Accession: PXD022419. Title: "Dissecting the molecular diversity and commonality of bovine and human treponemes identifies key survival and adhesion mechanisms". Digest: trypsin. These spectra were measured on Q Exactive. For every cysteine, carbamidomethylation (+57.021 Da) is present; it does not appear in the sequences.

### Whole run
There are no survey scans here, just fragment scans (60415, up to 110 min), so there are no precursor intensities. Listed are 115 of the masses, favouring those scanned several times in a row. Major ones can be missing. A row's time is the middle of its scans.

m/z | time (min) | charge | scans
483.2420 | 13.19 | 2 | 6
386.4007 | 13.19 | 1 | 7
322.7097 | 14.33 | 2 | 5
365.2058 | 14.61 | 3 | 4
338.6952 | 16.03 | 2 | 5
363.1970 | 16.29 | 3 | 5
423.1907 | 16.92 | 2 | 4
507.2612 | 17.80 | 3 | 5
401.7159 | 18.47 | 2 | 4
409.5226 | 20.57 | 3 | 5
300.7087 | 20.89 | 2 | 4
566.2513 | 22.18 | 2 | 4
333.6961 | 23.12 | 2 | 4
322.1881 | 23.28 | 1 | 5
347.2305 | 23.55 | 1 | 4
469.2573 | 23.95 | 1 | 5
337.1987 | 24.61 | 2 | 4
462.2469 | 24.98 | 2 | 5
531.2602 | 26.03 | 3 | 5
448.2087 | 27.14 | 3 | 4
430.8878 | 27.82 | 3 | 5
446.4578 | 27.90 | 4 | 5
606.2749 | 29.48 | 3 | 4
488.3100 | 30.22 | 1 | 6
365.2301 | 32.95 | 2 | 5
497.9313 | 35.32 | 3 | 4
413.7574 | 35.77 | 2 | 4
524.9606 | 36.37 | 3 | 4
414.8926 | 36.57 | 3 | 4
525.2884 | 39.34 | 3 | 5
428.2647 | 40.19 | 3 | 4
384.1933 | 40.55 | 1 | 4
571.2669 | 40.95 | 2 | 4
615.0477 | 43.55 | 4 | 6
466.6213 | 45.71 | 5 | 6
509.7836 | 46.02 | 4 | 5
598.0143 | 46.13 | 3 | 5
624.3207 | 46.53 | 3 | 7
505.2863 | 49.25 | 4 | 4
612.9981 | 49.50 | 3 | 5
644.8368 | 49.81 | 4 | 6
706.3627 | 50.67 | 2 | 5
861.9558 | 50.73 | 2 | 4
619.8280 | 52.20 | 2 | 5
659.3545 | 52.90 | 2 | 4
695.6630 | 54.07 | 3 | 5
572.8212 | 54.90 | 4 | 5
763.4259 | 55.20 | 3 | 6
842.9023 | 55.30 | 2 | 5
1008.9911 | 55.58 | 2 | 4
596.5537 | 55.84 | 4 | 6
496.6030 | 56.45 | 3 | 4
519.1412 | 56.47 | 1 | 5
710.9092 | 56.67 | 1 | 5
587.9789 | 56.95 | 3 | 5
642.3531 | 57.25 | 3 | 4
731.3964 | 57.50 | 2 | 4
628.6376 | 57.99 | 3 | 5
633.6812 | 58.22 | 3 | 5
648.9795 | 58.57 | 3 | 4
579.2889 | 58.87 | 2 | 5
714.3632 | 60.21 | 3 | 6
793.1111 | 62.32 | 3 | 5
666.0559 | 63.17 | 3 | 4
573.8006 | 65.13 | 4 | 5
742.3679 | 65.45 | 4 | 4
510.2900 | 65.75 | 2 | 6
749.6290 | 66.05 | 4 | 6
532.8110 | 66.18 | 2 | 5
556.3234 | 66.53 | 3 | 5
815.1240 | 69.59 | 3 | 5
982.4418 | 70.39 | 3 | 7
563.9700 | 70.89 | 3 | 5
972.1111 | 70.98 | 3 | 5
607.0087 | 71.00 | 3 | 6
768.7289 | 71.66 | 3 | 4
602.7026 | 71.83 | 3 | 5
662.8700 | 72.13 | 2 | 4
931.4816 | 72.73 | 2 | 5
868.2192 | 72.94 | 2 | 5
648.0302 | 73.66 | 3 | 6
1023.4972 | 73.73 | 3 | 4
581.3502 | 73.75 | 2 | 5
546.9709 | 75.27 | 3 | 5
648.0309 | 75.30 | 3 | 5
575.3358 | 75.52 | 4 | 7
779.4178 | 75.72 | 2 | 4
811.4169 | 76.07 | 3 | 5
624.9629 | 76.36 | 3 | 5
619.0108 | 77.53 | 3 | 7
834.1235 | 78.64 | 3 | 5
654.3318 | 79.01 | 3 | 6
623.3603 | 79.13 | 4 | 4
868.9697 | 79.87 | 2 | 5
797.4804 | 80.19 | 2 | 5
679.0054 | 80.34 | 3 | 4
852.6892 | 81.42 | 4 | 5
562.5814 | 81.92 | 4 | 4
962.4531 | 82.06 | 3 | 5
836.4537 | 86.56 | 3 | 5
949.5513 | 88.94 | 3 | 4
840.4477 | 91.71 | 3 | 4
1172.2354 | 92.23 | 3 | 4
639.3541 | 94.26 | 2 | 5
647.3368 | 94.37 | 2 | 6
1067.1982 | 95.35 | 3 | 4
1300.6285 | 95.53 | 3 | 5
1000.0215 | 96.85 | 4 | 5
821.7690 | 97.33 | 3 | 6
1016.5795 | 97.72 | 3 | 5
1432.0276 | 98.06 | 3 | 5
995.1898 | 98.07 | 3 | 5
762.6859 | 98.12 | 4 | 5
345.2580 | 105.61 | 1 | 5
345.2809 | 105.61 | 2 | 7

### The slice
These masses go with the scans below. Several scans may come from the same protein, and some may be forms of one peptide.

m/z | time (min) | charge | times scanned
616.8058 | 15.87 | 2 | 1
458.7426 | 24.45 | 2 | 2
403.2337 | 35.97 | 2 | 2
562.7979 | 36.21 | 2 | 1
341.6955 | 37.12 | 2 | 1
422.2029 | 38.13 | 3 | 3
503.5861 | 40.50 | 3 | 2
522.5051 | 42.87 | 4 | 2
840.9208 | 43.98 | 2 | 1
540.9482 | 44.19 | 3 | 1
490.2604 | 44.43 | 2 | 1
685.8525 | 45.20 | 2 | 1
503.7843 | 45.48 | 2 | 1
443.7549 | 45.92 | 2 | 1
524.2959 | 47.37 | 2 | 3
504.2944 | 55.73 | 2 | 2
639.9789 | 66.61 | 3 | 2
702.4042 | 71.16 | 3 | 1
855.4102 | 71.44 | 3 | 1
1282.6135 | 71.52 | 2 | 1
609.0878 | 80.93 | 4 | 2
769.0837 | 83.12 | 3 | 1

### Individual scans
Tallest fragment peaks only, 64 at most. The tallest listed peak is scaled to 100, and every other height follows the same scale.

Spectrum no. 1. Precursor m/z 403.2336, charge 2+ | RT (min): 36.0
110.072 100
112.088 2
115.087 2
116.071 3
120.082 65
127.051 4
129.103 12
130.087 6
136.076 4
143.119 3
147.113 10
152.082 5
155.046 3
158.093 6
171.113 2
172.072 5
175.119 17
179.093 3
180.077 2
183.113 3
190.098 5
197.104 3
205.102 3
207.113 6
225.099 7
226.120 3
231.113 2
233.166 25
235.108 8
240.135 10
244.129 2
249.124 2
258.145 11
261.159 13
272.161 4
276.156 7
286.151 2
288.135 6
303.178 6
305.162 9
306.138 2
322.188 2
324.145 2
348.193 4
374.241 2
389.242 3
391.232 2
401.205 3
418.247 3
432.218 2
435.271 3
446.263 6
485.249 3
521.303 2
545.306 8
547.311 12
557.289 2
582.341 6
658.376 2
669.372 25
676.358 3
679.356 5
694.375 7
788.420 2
Peak assignments:
mz,ion
147.113,y_1 +K
261.159,y_2 +N
374.241,y_3 +L
521.303,y_4 +F
172.072,b_2 +GN
432.218,b_4 +IF
545.306,b_5 +L
129.103,y_1-H2O
130.087,y_1-NH3
244.129,y_2-NH3
155.046,b_2-NH3
120.082,F immonium
Best candidate: GNIFLNK
Reliability: high, 98%

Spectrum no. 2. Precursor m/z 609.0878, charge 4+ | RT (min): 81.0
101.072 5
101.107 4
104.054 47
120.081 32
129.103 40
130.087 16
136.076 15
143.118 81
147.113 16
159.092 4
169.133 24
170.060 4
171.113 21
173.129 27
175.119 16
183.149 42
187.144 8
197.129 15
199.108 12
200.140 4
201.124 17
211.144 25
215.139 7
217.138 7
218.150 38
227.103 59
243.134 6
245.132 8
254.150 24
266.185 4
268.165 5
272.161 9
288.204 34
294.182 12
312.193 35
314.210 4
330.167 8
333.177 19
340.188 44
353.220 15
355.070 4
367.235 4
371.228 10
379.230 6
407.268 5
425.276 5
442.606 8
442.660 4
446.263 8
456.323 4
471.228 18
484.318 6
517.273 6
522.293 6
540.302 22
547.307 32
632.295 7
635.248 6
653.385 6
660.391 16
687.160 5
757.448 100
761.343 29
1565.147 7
Peak assignments:
mz,ion
175.119,y_1 +R
288.204,y_2 +I
517.273,y_4 +ND
632.295,y_5 +D
761.343,y_6 +E
169.133,b_3-H2O++
101.107,a_1
104.054,M immonium
120.081,F immonium
Best candidate: KLIIEAAFKPVFAMIEDNDIR
Reliability: fairly high, 90%
Apparently also in the isolation window: GITVLPEIMIPLTIDAK, 3+, precursor 608.69. Ions: y_1 147.113, b_2 171.113, y_2 218.150, b_3 272.161, y_3 333.177, b_4 371.228, y_4 446.263, y_5 547.307, y_6 660.391, y_7 757.448

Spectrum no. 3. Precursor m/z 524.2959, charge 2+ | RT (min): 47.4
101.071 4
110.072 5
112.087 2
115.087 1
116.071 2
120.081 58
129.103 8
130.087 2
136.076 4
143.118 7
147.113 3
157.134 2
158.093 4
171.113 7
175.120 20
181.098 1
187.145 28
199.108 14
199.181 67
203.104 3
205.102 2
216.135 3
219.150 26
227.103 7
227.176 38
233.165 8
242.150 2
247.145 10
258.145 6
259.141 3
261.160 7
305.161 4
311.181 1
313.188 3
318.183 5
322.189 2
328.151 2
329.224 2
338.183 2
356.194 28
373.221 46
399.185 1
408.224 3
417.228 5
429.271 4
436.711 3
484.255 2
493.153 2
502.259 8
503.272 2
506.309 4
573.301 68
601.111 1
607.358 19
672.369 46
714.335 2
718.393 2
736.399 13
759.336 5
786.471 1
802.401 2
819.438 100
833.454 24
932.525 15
Peak assignments:
mz,ion
175.120,y_1 +R
322.189,y_2 +F
506.309,y_4 +AI
607.358,y_5 +T
736.399,y_6 +E
833.454,y_7 +P
417.228,y_7++
158.093,y_1-NH3
305.161,y_2-NH3
718.393,y_6-H2O
408.224,y_7-H2O++
187.145,a_2
328.151,PET internal
112.087,R-NH3 immonium
120.081,F immonium
Best candidate: TIPETAIFR
Reliability: high, 99%
Apparently also in the isolation window: ILFVAEPTR, 2+, precursor 523.31. Ions: b_2 227.176, y_3 373.221, y_4 502.259, y_5 573.301, y_6 672.369, y_7 819.438, y_8 932.525

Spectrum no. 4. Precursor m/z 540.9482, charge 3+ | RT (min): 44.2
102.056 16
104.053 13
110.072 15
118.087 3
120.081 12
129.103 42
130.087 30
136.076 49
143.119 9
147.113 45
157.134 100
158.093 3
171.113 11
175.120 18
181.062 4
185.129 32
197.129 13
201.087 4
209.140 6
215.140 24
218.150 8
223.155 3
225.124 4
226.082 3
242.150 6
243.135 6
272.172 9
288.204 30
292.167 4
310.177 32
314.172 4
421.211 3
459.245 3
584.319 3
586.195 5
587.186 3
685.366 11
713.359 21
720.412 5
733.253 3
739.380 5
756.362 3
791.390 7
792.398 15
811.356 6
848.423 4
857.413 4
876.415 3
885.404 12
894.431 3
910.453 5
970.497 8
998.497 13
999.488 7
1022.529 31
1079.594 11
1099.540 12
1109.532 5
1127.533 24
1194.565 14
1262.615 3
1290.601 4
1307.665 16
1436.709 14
Peak assignments:
mz,ion
147.113,y_1 +K
310.177,y_2 +Y
1022.529,y_8
1307.665,y_11 +LGD
1436.709,y_12 +E
185.129,b_2 +AL
314.172,b_3 +E
129.103,y_1-H2O
130.087,y_1-NH3
292.167,y_2-H2O
421.211,y_3-H2O
157.134,a_2
143.119,LG-CO internal
171.113,LG internal
201.087,AE internal
215.140,LE-CO internal
225.124,LE-H2O internal
243.135,LE internal
102.056,E immonium
136.076,Y immonium
Best candidate: ALELGDLRENAEYK
Reliability: fairly high, 90%

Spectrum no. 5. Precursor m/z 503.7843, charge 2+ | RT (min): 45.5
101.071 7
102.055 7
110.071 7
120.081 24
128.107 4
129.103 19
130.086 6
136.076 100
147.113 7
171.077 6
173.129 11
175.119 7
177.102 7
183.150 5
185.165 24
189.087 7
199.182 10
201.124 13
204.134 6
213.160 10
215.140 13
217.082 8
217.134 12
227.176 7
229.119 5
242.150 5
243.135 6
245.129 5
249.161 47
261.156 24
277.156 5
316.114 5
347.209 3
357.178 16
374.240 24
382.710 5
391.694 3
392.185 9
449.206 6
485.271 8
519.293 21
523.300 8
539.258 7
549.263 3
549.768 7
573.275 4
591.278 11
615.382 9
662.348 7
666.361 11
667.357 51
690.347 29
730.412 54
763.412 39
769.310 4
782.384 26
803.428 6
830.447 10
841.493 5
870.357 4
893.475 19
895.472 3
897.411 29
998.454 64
Peak assignments:
mz,ion
147.113,y_1 +K
204.134,y_2 +G
261.156,y_3 +G
374.240,y_4 +L
615.382,y_6 +IQ
730.412,y_7 +D
893.475,y_8 +Y
277.156,b_2 +LY
392.185,b_3 +D
803.428,b_7
129.103,y_1-H2O
130.086,y_1-NH3
485.271,y_5-NH3
249.161,a_2
357.178,DIQ internal
101.071,Q immonium
136.076,Y immonium
Best candidate: LYDIQLGGK
Reliability: high, 99%
Apparently also in the isolation window: KFADEVIIVTDDGSYGRK, 4+, precursor 504.01. Ions: b_3 347.209, y_4 523.300, b_5 591.278, y_6 667.357, b_6 690.347, y_7 782.384, y_8 897.411, y_9 998.454

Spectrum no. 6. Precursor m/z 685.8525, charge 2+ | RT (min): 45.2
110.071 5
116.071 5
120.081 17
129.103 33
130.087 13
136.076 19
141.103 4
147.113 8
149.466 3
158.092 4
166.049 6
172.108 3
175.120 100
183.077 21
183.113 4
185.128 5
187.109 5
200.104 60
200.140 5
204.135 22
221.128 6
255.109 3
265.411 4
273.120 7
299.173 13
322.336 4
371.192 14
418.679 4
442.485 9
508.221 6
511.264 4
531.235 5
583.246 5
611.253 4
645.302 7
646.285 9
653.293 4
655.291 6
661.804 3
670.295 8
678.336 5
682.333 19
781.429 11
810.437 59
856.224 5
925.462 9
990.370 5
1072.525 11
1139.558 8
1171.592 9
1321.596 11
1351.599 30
Peak assignments:
mz,ion
147.113,y_1 +K
204.135,y_2 +G
925.462,y_9
1072.525,y_10 +F
1171.592,y_11 +V
200.104,b_2 +AQ
299.173,b_3 +V
583.246,b_5 +FD[+21.9819]
129.103,y_1-H2O
130.087,y_1-NH3
187.109,y_2-NH3
183.077,b_2-NH3
172.108,a_2
371.192,PTAT internal
120.081,F immonium
Best candidate: AQVFDPTATTIGK plus a sodium ion in place of a proton (+21.982 Da), site not determined
Reliability: fairly high, 90%

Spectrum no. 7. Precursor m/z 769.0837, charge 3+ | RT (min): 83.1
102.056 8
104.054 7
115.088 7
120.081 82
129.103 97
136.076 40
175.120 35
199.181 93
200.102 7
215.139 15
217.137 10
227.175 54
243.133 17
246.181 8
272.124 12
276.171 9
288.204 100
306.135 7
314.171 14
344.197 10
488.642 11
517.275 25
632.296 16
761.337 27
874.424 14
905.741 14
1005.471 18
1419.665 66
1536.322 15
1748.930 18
Relative to scan 2, the neutral mass is about 128.09 Da lighter. Recurring here: scan 2's y_1, y_2, y_4, y_5 and y_6.
Peak assignments:
mz,ion
175.120,y_1 +R
288.204,y_2 +I
517.275,y_4 +ND
632.296,y_5 +D
761.337,y_6 +E
874.424,y_7 +I
1005.471,y_8 +M
227.175,b_2 +LI
199.181,a_2
215.139,IE-CO internal
243.133,IE internal
272.124,EAA internal
276.171,FK internal
314.171,IEA internal
344.197,PVF internal
102.056,E immonium
104.054,M immonium
120.081,F immonium
Best candidate: LIIEAAFKPVFAMIEDNDIR
Reliability: fairly high, 90%

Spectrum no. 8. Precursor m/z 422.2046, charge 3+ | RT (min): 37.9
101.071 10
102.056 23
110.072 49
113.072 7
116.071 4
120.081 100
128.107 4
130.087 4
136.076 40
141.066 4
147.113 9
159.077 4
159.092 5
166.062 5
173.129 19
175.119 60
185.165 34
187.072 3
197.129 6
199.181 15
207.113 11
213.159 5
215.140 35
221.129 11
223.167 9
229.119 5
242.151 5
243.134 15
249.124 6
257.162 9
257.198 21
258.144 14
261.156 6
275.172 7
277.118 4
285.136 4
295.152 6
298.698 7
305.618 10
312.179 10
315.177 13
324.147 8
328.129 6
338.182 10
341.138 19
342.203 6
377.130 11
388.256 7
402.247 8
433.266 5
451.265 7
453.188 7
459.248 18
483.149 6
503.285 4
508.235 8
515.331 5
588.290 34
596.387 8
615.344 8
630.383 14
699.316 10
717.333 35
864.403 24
Peak assignments:
mz,ion
175.119,y_1 +R
312.179,y_2 +H
459.248,y_3 +F
588.290,y_4 +E
717.333,y_5 +E
864.403,y_6 +F
243.134,b_2 +LE
295.152,y_2-NH3
699.316,y_5-H2O
215.140,a_2
141.066,GT-H2O internal
159.077,GT internal
187.072,EG internal
221.129,TF-CO internal
249.124,TF internal
277.118,FE internal
285.136,FH internal
102.056,E immonium
110.072,H immonium
120.081,F immonium
Best candidate: LEGTFEEFHR
Reliability: high, 99%

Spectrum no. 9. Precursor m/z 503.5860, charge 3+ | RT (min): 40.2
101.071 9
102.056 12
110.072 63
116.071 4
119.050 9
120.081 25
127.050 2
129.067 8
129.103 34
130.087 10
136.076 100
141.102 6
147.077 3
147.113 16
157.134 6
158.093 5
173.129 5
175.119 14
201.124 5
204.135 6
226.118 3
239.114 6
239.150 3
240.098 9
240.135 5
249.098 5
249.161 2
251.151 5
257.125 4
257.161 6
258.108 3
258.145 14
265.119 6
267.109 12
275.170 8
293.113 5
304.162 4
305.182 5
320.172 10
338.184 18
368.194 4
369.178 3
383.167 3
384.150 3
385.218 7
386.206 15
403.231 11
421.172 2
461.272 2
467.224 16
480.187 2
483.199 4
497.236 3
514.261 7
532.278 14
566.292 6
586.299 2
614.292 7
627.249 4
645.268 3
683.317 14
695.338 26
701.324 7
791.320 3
Peak assignments:
mz,ion
147.113,y_1 +K
275.170,y_2 +Q
403.231,y_3 +Q
532.278,y_4 +E
695.338,y_5 +Y
201.124,b_2 +SL
338.184,b_3 +H
467.224,b_4 +E
614.292,b_5 +F
701.324,b_6 +S
129.103,y_1-H2O
130.087,y_1-NH3
257.161,y_2-H2O
258.145,y_2-NH3
385.218,y_3-H2O
386.206,y_3-NH3
514.261,y_4-H2O
320.172,b_3-H2O
683.317,b_6-H2O
173.129,a_2
586.299,a_5
239.114,HE-CO internal
240.098,EQ-H2O internal
249.098,HE-H2O internal
251.151,LH internal
257.125,QQ internal
258.108,EQ internal
265.119,YE-CO internal
267.109,HE internal
293.113,YE internal
421.172,YEQ internal
101.071,Q immonium
102.056,E immonium
110.072,H immonium
120.081,F immonium
136.076,Y immonium
Best candidate: SLHEFSLYEQQK
Reliability: high, 99%

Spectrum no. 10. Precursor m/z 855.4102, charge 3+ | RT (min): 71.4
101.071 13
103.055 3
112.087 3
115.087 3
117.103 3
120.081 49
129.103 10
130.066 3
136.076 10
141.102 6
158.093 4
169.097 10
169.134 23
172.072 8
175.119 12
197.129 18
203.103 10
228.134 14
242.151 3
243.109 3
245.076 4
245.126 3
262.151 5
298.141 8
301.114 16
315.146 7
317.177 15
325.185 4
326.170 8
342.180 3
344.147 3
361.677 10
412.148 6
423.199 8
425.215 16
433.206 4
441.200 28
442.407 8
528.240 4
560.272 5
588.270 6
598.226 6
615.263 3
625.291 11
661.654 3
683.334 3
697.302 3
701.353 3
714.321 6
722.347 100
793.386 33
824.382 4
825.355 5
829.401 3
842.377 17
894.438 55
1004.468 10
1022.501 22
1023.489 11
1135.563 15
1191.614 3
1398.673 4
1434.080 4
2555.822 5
Peak assignments:
mz,ion
175.119,y_1 +R
262.151,y_2 +S
425.215,y_3 +Y
625.291,y_5 +AE
722.347,y_6 +P
361.677,y_6++
793.386,y_7 +A
894.438,y_8 +T
1022.501,y_9 +Q
1135.563,y_10 +L
228.134,b_2 +VQ
342.180,b_3 +N
528.240,b_5 +GE
714.321,b_6 +W
842.377,b_7 +Q
158.093,y_1-NH3
245.126,y_2-NH3
1004.468,y_9-H2O
697.302,b_6-NH3
824.382,b_7-H2O
825.355,b_7-NH3
141.102,AP-CO internal
169.097,AP internal
169.134,PV-CO internal
172.072,NG internal
197.129,PV internal
242.151,LQ internal
243.109,QN internal
245.076,ED internal
298.141,PAE internal
301.114,NGE internal
315.146,WQ internal
325.185,QPV internal
326.170,PVE internal
344.147,VED internal
441.200,PVED internal
588.270,PVEDF internal
701.353,PVEDFL internal
101.071,Q immonium
112.087,R-NH3 immonium
120.081,F immonium
136.076,Y immonium
Best candidate: VQNGEWQPVEDFLQTAPAEYSR
Reliability: high, 99%

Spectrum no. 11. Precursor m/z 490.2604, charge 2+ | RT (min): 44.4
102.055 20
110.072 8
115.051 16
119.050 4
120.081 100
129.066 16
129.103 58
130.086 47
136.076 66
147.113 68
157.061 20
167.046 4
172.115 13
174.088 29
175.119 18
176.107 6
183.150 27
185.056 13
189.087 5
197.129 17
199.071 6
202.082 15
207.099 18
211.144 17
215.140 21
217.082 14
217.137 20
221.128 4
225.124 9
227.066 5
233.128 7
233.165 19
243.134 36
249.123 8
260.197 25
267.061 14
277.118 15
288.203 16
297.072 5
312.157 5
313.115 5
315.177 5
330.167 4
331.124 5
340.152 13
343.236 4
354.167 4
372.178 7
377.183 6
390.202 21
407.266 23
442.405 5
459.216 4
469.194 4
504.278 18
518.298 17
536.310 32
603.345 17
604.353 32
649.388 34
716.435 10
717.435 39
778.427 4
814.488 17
Peak assignments:
mz,ion
147.113,y_1 +K
260.197,y_2 +I
407.266,y_3 +F
536.310,y_4 +E
649.388,y_5 +L
778.427,y_6 +E
202.082,b_2 +NS
331.124,b_3 +E
129.103,y_1-H2O
130.086,y_1-NH3
518.298,y_4-H2O
185.056,b_2-NH3
313.115,b_3-H2O
174.088,a_2
312.157,SEL-H2O internal
330.167,SEL internal
354.167,ELE-H2O internal
372.178,ELE internal
390.202,LEF internal
102.055,E immonium
120.081,F immonium
Best candidate: NSELEFIK
Reliability: high, 99%

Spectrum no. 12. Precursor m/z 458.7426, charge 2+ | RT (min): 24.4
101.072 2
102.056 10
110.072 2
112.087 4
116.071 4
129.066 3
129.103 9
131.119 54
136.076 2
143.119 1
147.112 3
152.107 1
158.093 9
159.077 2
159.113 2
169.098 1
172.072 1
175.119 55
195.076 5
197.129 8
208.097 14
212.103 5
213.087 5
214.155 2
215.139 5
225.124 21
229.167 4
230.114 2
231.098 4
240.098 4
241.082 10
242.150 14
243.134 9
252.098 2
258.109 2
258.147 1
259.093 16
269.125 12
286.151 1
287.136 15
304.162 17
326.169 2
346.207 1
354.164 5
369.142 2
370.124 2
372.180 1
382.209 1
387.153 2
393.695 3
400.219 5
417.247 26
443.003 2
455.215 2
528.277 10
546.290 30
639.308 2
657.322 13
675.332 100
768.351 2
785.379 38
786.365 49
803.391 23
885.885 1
Peak assignments:
mz,ion
175.119,y_1 +R
304.162,y_2 +E
417.247,y_3 +I
546.290,y_4 +E
675.332,y_5 +E
803.391,y_6 +Q
242.150,b_2 +LQ
158.093,y_1-NH3
286.151,y_2-H2O
287.136,y_2-NH3
400.219,y_3-NH3
528.277,y_4-H2O
657.322,y_5-H2O
785.379,y_6-H2O
786.365,y_6-NH3
225.124,b_2-NH3
354.164,b_3-NH3
214.155,a_2
215.139,EI-CO internal
230.114,QE-CO internal
231.098,EE-CO internal
240.098,QE-H2O internal
241.082,EE-H2O internal
243.134,EI internal
258.109,QE internal
259.093,EE internal
369.142,QEE-H2O internal
372.180,EEI internal
387.153,QEE internal
101.072,Q immonium
102.056,E immonium
112.087,R-NH3 immonium
Best candidate: LQEEIER
Reliability: fairly high, 95%

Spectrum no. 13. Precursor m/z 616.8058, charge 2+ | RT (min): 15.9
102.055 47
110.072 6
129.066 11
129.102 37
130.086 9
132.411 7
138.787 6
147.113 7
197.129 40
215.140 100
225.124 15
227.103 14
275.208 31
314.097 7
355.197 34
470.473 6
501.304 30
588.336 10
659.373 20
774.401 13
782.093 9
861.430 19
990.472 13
Peak assignments:
mz,ion
147.113,y_1 +K
275.208,y_2 +K
501.304,y_4 +PE
588.336,y_5 +S
659.373,y_6 +A
774.401,y_7 +D
861.430,y_8 +S
990.472,y_9 +E
129.102,y_1-H2O
130.086,y_1-NH3
225.124,b_2-H2O
102.055,a_1
215.140,a_2
227.103,PE internal
355.197,PEK internal
Best candidate: EIESDASPEKK
Reliability: high, 99%

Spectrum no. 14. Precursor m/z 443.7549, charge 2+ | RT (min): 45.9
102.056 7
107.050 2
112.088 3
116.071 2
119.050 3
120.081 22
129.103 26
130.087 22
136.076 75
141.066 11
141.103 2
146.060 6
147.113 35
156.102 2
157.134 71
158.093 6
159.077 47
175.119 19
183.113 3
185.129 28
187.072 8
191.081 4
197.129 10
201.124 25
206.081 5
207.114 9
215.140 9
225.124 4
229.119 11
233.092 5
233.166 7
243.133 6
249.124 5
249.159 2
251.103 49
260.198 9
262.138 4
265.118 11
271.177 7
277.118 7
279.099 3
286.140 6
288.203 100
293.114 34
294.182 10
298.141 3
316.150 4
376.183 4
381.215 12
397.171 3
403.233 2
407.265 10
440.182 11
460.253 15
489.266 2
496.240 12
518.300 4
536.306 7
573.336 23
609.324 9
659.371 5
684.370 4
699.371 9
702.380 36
Against scan 4, the neutral mass is about 734.33 Da lighter. The peaks in common include scan 4's b_2. Moved by the same mass: scan 4's y_8 to 288.203 (y_2 here), y_11 to 573.336 (y_5 here), y_12 to 702.380 (y_6 here).
Peak assignments:
mz,ion
175.119,y_1 +R
288.203,y_2 +L
403.233,y_3 +D
460.253,y_4 +G
573.336,y_5 +L
702.380,y_6 +E
185.129,b_2 +AL
158.093,y_1-NH3
271.177,y_2-NH3
684.370,y_6-H2O
157.134,a_2
102.056,E immonium
112.088,R-NH3 immonium
Best candidate: ALELGDLR
Reliability: high, 99%
Apparently also in the isolation window: DLGLLNDK, 2+, precursor 444.25. Ions: y_1 147.113, b_2 229.119, y_2 262.138, b_3 286.140, y_3 376.183, y_4 489.266, y_6 659.371

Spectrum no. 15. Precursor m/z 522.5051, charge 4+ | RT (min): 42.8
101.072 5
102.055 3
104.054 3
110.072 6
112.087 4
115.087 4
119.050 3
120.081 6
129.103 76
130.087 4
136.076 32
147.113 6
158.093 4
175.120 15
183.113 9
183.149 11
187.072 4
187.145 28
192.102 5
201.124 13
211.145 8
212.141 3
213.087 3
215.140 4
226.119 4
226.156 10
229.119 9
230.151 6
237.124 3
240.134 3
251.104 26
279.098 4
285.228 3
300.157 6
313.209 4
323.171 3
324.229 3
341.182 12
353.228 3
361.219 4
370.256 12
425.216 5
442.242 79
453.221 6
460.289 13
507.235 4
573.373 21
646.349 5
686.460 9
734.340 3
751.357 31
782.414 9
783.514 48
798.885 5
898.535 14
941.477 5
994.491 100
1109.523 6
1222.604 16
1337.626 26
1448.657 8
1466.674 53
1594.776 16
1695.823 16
Peak assignments:
mz,ion
175.120,y_1 +R
507.235,y_4 +SNM
751.357,y_6 +PF
994.491,y_8 +SR
1109.523,y_9 +D
1222.604,y_10 +I
1337.626,y_11 +D
1466.674,y_12 +E
1594.776,y_13 +K
1695.823,y_14 +T
229.119,b_2 +LD
158.093,y_1-NH3
1448.657,y_12-H2O
201.124,a_2
212.141,TK-H2O internal
230.151,TK internal
251.104,DY-CO internal
279.098,DY internal
102.055,E immonium
104.054,M immonium
112.087,R-NH3 immonium
120.081,F immonium
136.076,Y immonium
Best candidate: LDYTKEDIDSRPFSNMR
Reliability: high, 99%
Apparently also in the isolation window: RLGDPKDPLLVSVR, 3+, precursor 522.31. Ions: y_3 361.219, b_4 442.242, y_4 460.289, y_5 573.373, y_6 686.460, b_7 782.414, y_7 783.514, y_8 898.535

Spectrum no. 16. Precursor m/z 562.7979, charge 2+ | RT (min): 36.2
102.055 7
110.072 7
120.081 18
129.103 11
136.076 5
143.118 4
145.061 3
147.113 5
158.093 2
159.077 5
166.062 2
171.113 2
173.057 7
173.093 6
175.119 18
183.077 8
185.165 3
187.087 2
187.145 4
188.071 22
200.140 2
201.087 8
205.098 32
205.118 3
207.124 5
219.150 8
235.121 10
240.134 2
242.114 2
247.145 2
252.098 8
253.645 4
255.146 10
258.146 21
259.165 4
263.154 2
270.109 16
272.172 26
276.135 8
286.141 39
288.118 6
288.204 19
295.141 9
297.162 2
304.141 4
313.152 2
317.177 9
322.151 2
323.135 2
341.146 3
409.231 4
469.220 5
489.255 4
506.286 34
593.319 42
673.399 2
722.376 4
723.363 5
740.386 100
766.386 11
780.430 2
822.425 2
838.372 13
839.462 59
Peak assignments: nothing assigned
Best candidate: no confident match

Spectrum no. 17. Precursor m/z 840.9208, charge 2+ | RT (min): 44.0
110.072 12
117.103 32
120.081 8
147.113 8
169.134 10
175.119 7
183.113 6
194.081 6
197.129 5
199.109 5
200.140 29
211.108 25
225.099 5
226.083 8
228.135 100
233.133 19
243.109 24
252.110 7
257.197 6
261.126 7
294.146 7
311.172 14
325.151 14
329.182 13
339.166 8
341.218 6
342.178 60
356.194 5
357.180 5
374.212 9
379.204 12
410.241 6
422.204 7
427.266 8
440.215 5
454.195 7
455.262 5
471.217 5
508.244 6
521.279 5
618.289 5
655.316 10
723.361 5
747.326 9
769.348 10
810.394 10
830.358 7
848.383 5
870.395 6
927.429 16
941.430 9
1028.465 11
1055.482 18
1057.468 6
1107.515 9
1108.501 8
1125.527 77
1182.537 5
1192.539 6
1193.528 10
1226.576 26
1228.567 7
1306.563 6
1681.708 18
Peak assignments:
mz,ion
147.113,y_1 +K
379.204,y_3 +TM
508.244,y_4 +E
655.316,y_5 +F
769.348,y_6 +N
870.395,y_7 +T
927.429,y_8 +G
1028.465,y_9 +T
1125.527,y_10 +P
1226.576,y_11 +T
228.135,b_2 +VQ
342.178,b_3 +N
455.262,b_4 +I
261.126,y_2-NH3
1107.515,y_10-H2O
1108.501,y_10-NH3
211.108,b_2-NH3
325.151,b_3-NH3
200.140,a_2
427.266,a_4
199.109,TP internal
243.109,QN internal
311.172,NIT-H2O internal
329.182,NIT internal
356.194,QNI internal
357.180,TPTG internal
471.217,PTGTN internal
618.289,PTGTNF internal
120.081,F immonium
Best candidate: VQNITPTGTNFETMK
Reliability: high, 99%
Apparently also in the isolation window: M[+15.9949]IINHNMSAMFAQR, 2+, precursor 840.40. Ions: y_1 175.119, b_3 374.212, y_6 723.361, y_7 810.394, y_8 941.430, y_9 1055.482, y_10 1192.539

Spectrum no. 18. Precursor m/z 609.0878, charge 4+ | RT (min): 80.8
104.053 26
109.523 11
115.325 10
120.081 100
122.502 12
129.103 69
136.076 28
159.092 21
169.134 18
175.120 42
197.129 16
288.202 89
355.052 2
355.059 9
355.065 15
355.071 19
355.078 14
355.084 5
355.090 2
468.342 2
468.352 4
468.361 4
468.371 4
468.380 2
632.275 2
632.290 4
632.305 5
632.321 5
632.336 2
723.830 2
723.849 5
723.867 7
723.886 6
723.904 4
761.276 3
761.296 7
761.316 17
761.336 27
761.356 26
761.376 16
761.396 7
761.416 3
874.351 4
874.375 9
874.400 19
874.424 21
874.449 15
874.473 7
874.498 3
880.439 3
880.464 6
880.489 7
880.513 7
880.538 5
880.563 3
The same precursor as scan 2 and at about the same time. The peaks in common include that scan's y_1, y_2, y_5 and y_6.
Peak assignments:
mz,ion
175.120,y_1 +R
288.202,y_2 +I
632.305,y_5 +DND
761.336,y_6 +E
874.424,y_7 +I
468.352,b_4
874.449,y_15-H2O++
169.134,b_3-H2O++
197.129,PV internal
104.053,M immonium
120.081,F immonium
Best candidate: KLIIEAAFKPVFAMIEDNDIR
Reliability: fairly high, 90%

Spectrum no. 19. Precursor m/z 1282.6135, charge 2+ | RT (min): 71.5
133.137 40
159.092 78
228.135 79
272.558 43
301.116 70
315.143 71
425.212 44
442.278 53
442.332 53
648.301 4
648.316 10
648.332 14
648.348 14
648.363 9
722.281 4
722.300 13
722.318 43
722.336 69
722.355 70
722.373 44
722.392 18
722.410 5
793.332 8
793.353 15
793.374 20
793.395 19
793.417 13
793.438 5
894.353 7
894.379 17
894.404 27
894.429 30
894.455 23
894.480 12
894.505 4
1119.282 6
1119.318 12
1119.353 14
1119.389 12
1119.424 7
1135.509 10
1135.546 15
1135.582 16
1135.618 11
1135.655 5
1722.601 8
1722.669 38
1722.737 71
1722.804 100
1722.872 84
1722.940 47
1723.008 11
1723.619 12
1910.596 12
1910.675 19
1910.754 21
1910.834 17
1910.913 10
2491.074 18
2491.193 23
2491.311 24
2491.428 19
The same neutral mass as scan 10, at another charge and at about the same time. Recurring here: that scan's b_2, y_3, y_6, y_7, y_8 and y_10.
Peak assignments:
mz,ion
425.212,y_3 +YSR
722.355,y_6 +PAE
793.374,y_7 +A
894.429,y_8 +T
1135.582,y_10 +LQ
1722.804,y_15
228.135,b_2 +VQ
301.116,NGE internal
159.092,W immonium
Best candidate: VQNGEWQPVEDFLQTAPAEYSR
Reliability: fairly high, 90%

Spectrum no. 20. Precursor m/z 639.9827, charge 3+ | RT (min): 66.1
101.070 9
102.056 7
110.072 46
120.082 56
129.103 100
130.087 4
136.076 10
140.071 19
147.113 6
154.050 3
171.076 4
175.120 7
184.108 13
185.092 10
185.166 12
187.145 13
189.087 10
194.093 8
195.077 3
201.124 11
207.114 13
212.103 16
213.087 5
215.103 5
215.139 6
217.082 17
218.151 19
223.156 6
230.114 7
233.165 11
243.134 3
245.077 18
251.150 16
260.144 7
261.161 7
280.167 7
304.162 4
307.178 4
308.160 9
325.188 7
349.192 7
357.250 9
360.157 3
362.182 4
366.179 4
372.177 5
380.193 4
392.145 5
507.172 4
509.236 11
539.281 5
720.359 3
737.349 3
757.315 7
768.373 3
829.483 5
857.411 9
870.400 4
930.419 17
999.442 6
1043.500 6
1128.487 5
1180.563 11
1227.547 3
Peak assignments:
mz,ion
218.151,y_2 +KA
349.192,y_3 +M
720.359,y_6 +LEE
857.411,y_7 +H
230.114,b_2 +QT
201.124,y_2-NH3
212.103,b_2-H2O
213.087,b_2-NH3
325.188,b_3-H2O
539.281,b_5-H2O
930.419,b_8-H2O
1043.500,b_9-H2O
1180.563,b_10-H2O
101.070,a_1
362.182,HLE-H2O internal
366.179,DIH internal
372.177,LEE internal
380.193,HLE internal
392.145,DEF internal
507.172,DEFD internal
509.236,HLEE internal
102.056,E immonium
110.072,H immonium
120.082,F immonium
Best candidate: QTLVDEFDIHLEEMKA
Reliability: fairly high, 90%

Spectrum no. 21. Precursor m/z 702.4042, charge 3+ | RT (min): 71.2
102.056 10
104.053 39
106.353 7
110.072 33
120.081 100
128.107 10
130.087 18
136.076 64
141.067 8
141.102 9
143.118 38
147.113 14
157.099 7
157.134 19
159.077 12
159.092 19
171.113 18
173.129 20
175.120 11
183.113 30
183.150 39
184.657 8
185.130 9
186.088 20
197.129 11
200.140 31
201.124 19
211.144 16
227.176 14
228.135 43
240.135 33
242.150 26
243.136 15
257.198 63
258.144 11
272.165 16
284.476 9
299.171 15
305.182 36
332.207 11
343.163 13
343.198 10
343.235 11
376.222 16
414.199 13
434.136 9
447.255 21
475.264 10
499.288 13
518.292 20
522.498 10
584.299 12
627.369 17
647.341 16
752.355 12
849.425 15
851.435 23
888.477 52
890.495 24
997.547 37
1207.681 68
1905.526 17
Peak assignments: nothing assigned
Best candidate: not identified

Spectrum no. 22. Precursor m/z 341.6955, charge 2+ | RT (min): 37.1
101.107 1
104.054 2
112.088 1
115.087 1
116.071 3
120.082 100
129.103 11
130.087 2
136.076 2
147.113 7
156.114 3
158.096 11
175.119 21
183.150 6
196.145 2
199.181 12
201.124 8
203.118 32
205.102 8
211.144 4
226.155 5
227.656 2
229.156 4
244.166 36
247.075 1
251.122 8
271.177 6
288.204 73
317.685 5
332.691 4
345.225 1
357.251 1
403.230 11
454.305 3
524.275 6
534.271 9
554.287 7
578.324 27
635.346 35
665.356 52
Peak assignments: nothing assigned
Best candidate: unassigned

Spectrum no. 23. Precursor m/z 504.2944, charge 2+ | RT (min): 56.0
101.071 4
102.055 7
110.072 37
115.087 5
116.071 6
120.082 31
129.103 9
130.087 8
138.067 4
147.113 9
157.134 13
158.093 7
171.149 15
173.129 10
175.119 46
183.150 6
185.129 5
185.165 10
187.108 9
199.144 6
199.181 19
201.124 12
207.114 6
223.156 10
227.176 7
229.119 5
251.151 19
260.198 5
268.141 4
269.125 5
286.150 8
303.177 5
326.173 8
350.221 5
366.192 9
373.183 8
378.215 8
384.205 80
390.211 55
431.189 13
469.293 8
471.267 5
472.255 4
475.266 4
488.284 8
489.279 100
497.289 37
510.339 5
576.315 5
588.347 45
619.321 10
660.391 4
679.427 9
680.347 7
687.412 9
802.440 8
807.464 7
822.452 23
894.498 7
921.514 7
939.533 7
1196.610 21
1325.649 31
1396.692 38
Peak assignments:
mz,ion
147.113,y_1 +K
260.198,y_2 +L
660.391,y_6
807.464,y_7 +F
894.498,y_8 +S
201.124,b_2 +LS
129.103,y_1-H2O
130.087,y_1-NH3
173.129,a_2
102.055,E immonium
120.082,F immonium
Best candidate: LSFASELLK
Reliability: fairly high, 90%
Apparently also in the isolation window: FVHLPIDVVVSQR, 3+, precursor 503.63. Ions: y_1 175.119, y_2 303.177, b_3 384.205, y_3 390.211, y_4 489.279, b_4 497.289, y_5 588.347, y_6 687.412, y_7 802.440, b_7 822.452

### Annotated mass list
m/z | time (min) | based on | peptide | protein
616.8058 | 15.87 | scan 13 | EIESDASPEKK | sbcD
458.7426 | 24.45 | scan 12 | LQEEIER | greA
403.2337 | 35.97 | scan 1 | GNIFLNK | SufB/sufD domain protein (A0A0B7GXW3)
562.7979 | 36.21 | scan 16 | unlabelled | -
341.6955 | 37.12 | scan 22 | unlabelled | -
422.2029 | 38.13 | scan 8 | LEGTFEEFHR | sbcD
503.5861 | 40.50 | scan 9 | SLHEFSLYEQQK | sbcD
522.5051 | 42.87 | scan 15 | LDYTKEDIDSRPFSNMR | SufB/sufD domain protein (A0A0B7GXW3)
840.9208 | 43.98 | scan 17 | VQNITPTGTNFETMK | SufB/sufD domain protein (A0A0B7GXW3)
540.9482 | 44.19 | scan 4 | ALELGDLRENAEYK | greA
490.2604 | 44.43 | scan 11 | NSELEFIK | SufB/sufD domain protein (A0A0B7GXW3)
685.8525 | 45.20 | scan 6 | AQVFDPTATTIGK + a sodium ion in place of a proton (+21.982 Da) (site open) | greA
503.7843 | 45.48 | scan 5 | LYDIQLGGK | SufB/sufD domain protein (A0A0B7GXW3)
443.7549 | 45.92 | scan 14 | ALELGDLR | greA
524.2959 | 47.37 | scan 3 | TIPETAIFR | SufB/sufD domain protein (A0A0B7GXW3)
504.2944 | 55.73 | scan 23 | LSFASELLK | sbcD
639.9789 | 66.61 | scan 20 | QTLVDEFDIHLEEMKA | SufB/sufD domain protein (A0A0B7GXW3)
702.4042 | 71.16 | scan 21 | unlabelled | -
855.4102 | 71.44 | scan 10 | VQNGEWQPVEDFLQTAPAEYSR | SufB/sufD domain protein (A0A0B7GXW3)
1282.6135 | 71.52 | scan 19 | VQNGEWQPVEDFLQTAPAEYSR | SufB/sufD domain protein (A0A0B7GXW3)
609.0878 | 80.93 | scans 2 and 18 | KLIIEAAFKPVFAMIEDNDIR | SufB/sufD domain protein (A0A0B7GXW3)
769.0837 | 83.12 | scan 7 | LIIEAAFKPVFAMIEDNDIR | SufB/sufD domain protein (A0A0B7GXW3)

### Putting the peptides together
- Scans 1, 2, 3, 5, 7, 10, 11, 15, 17, 18, 19 and 20: 10 peptides of SufB/sufD domain protein (TPHV1_210043, A0A0B7GXW3, Treponema phagedenis). These scans cover residues 10-26, 29-50, 132-140, 151-173, 184-192, 256-262 and 328-364 of its 364 residues.
- Scans 4, 6, 12 and 14: 4 peptides of Transcription elongation factor GreA (greA, A0A0B7GV08, Treponema phagedenis). These scans cover residues 770-783 and 799-818 of its 893 residues.
- Scans 8, 9, 13 and 23: 4 peptides of Nuclease SbcCD subunit D (sbcD, A0AAE6M5Y0, Treponema phagedenis). These scans cover residues 14-25, 92-100, 278-287 and 367-377 of its 391 residues.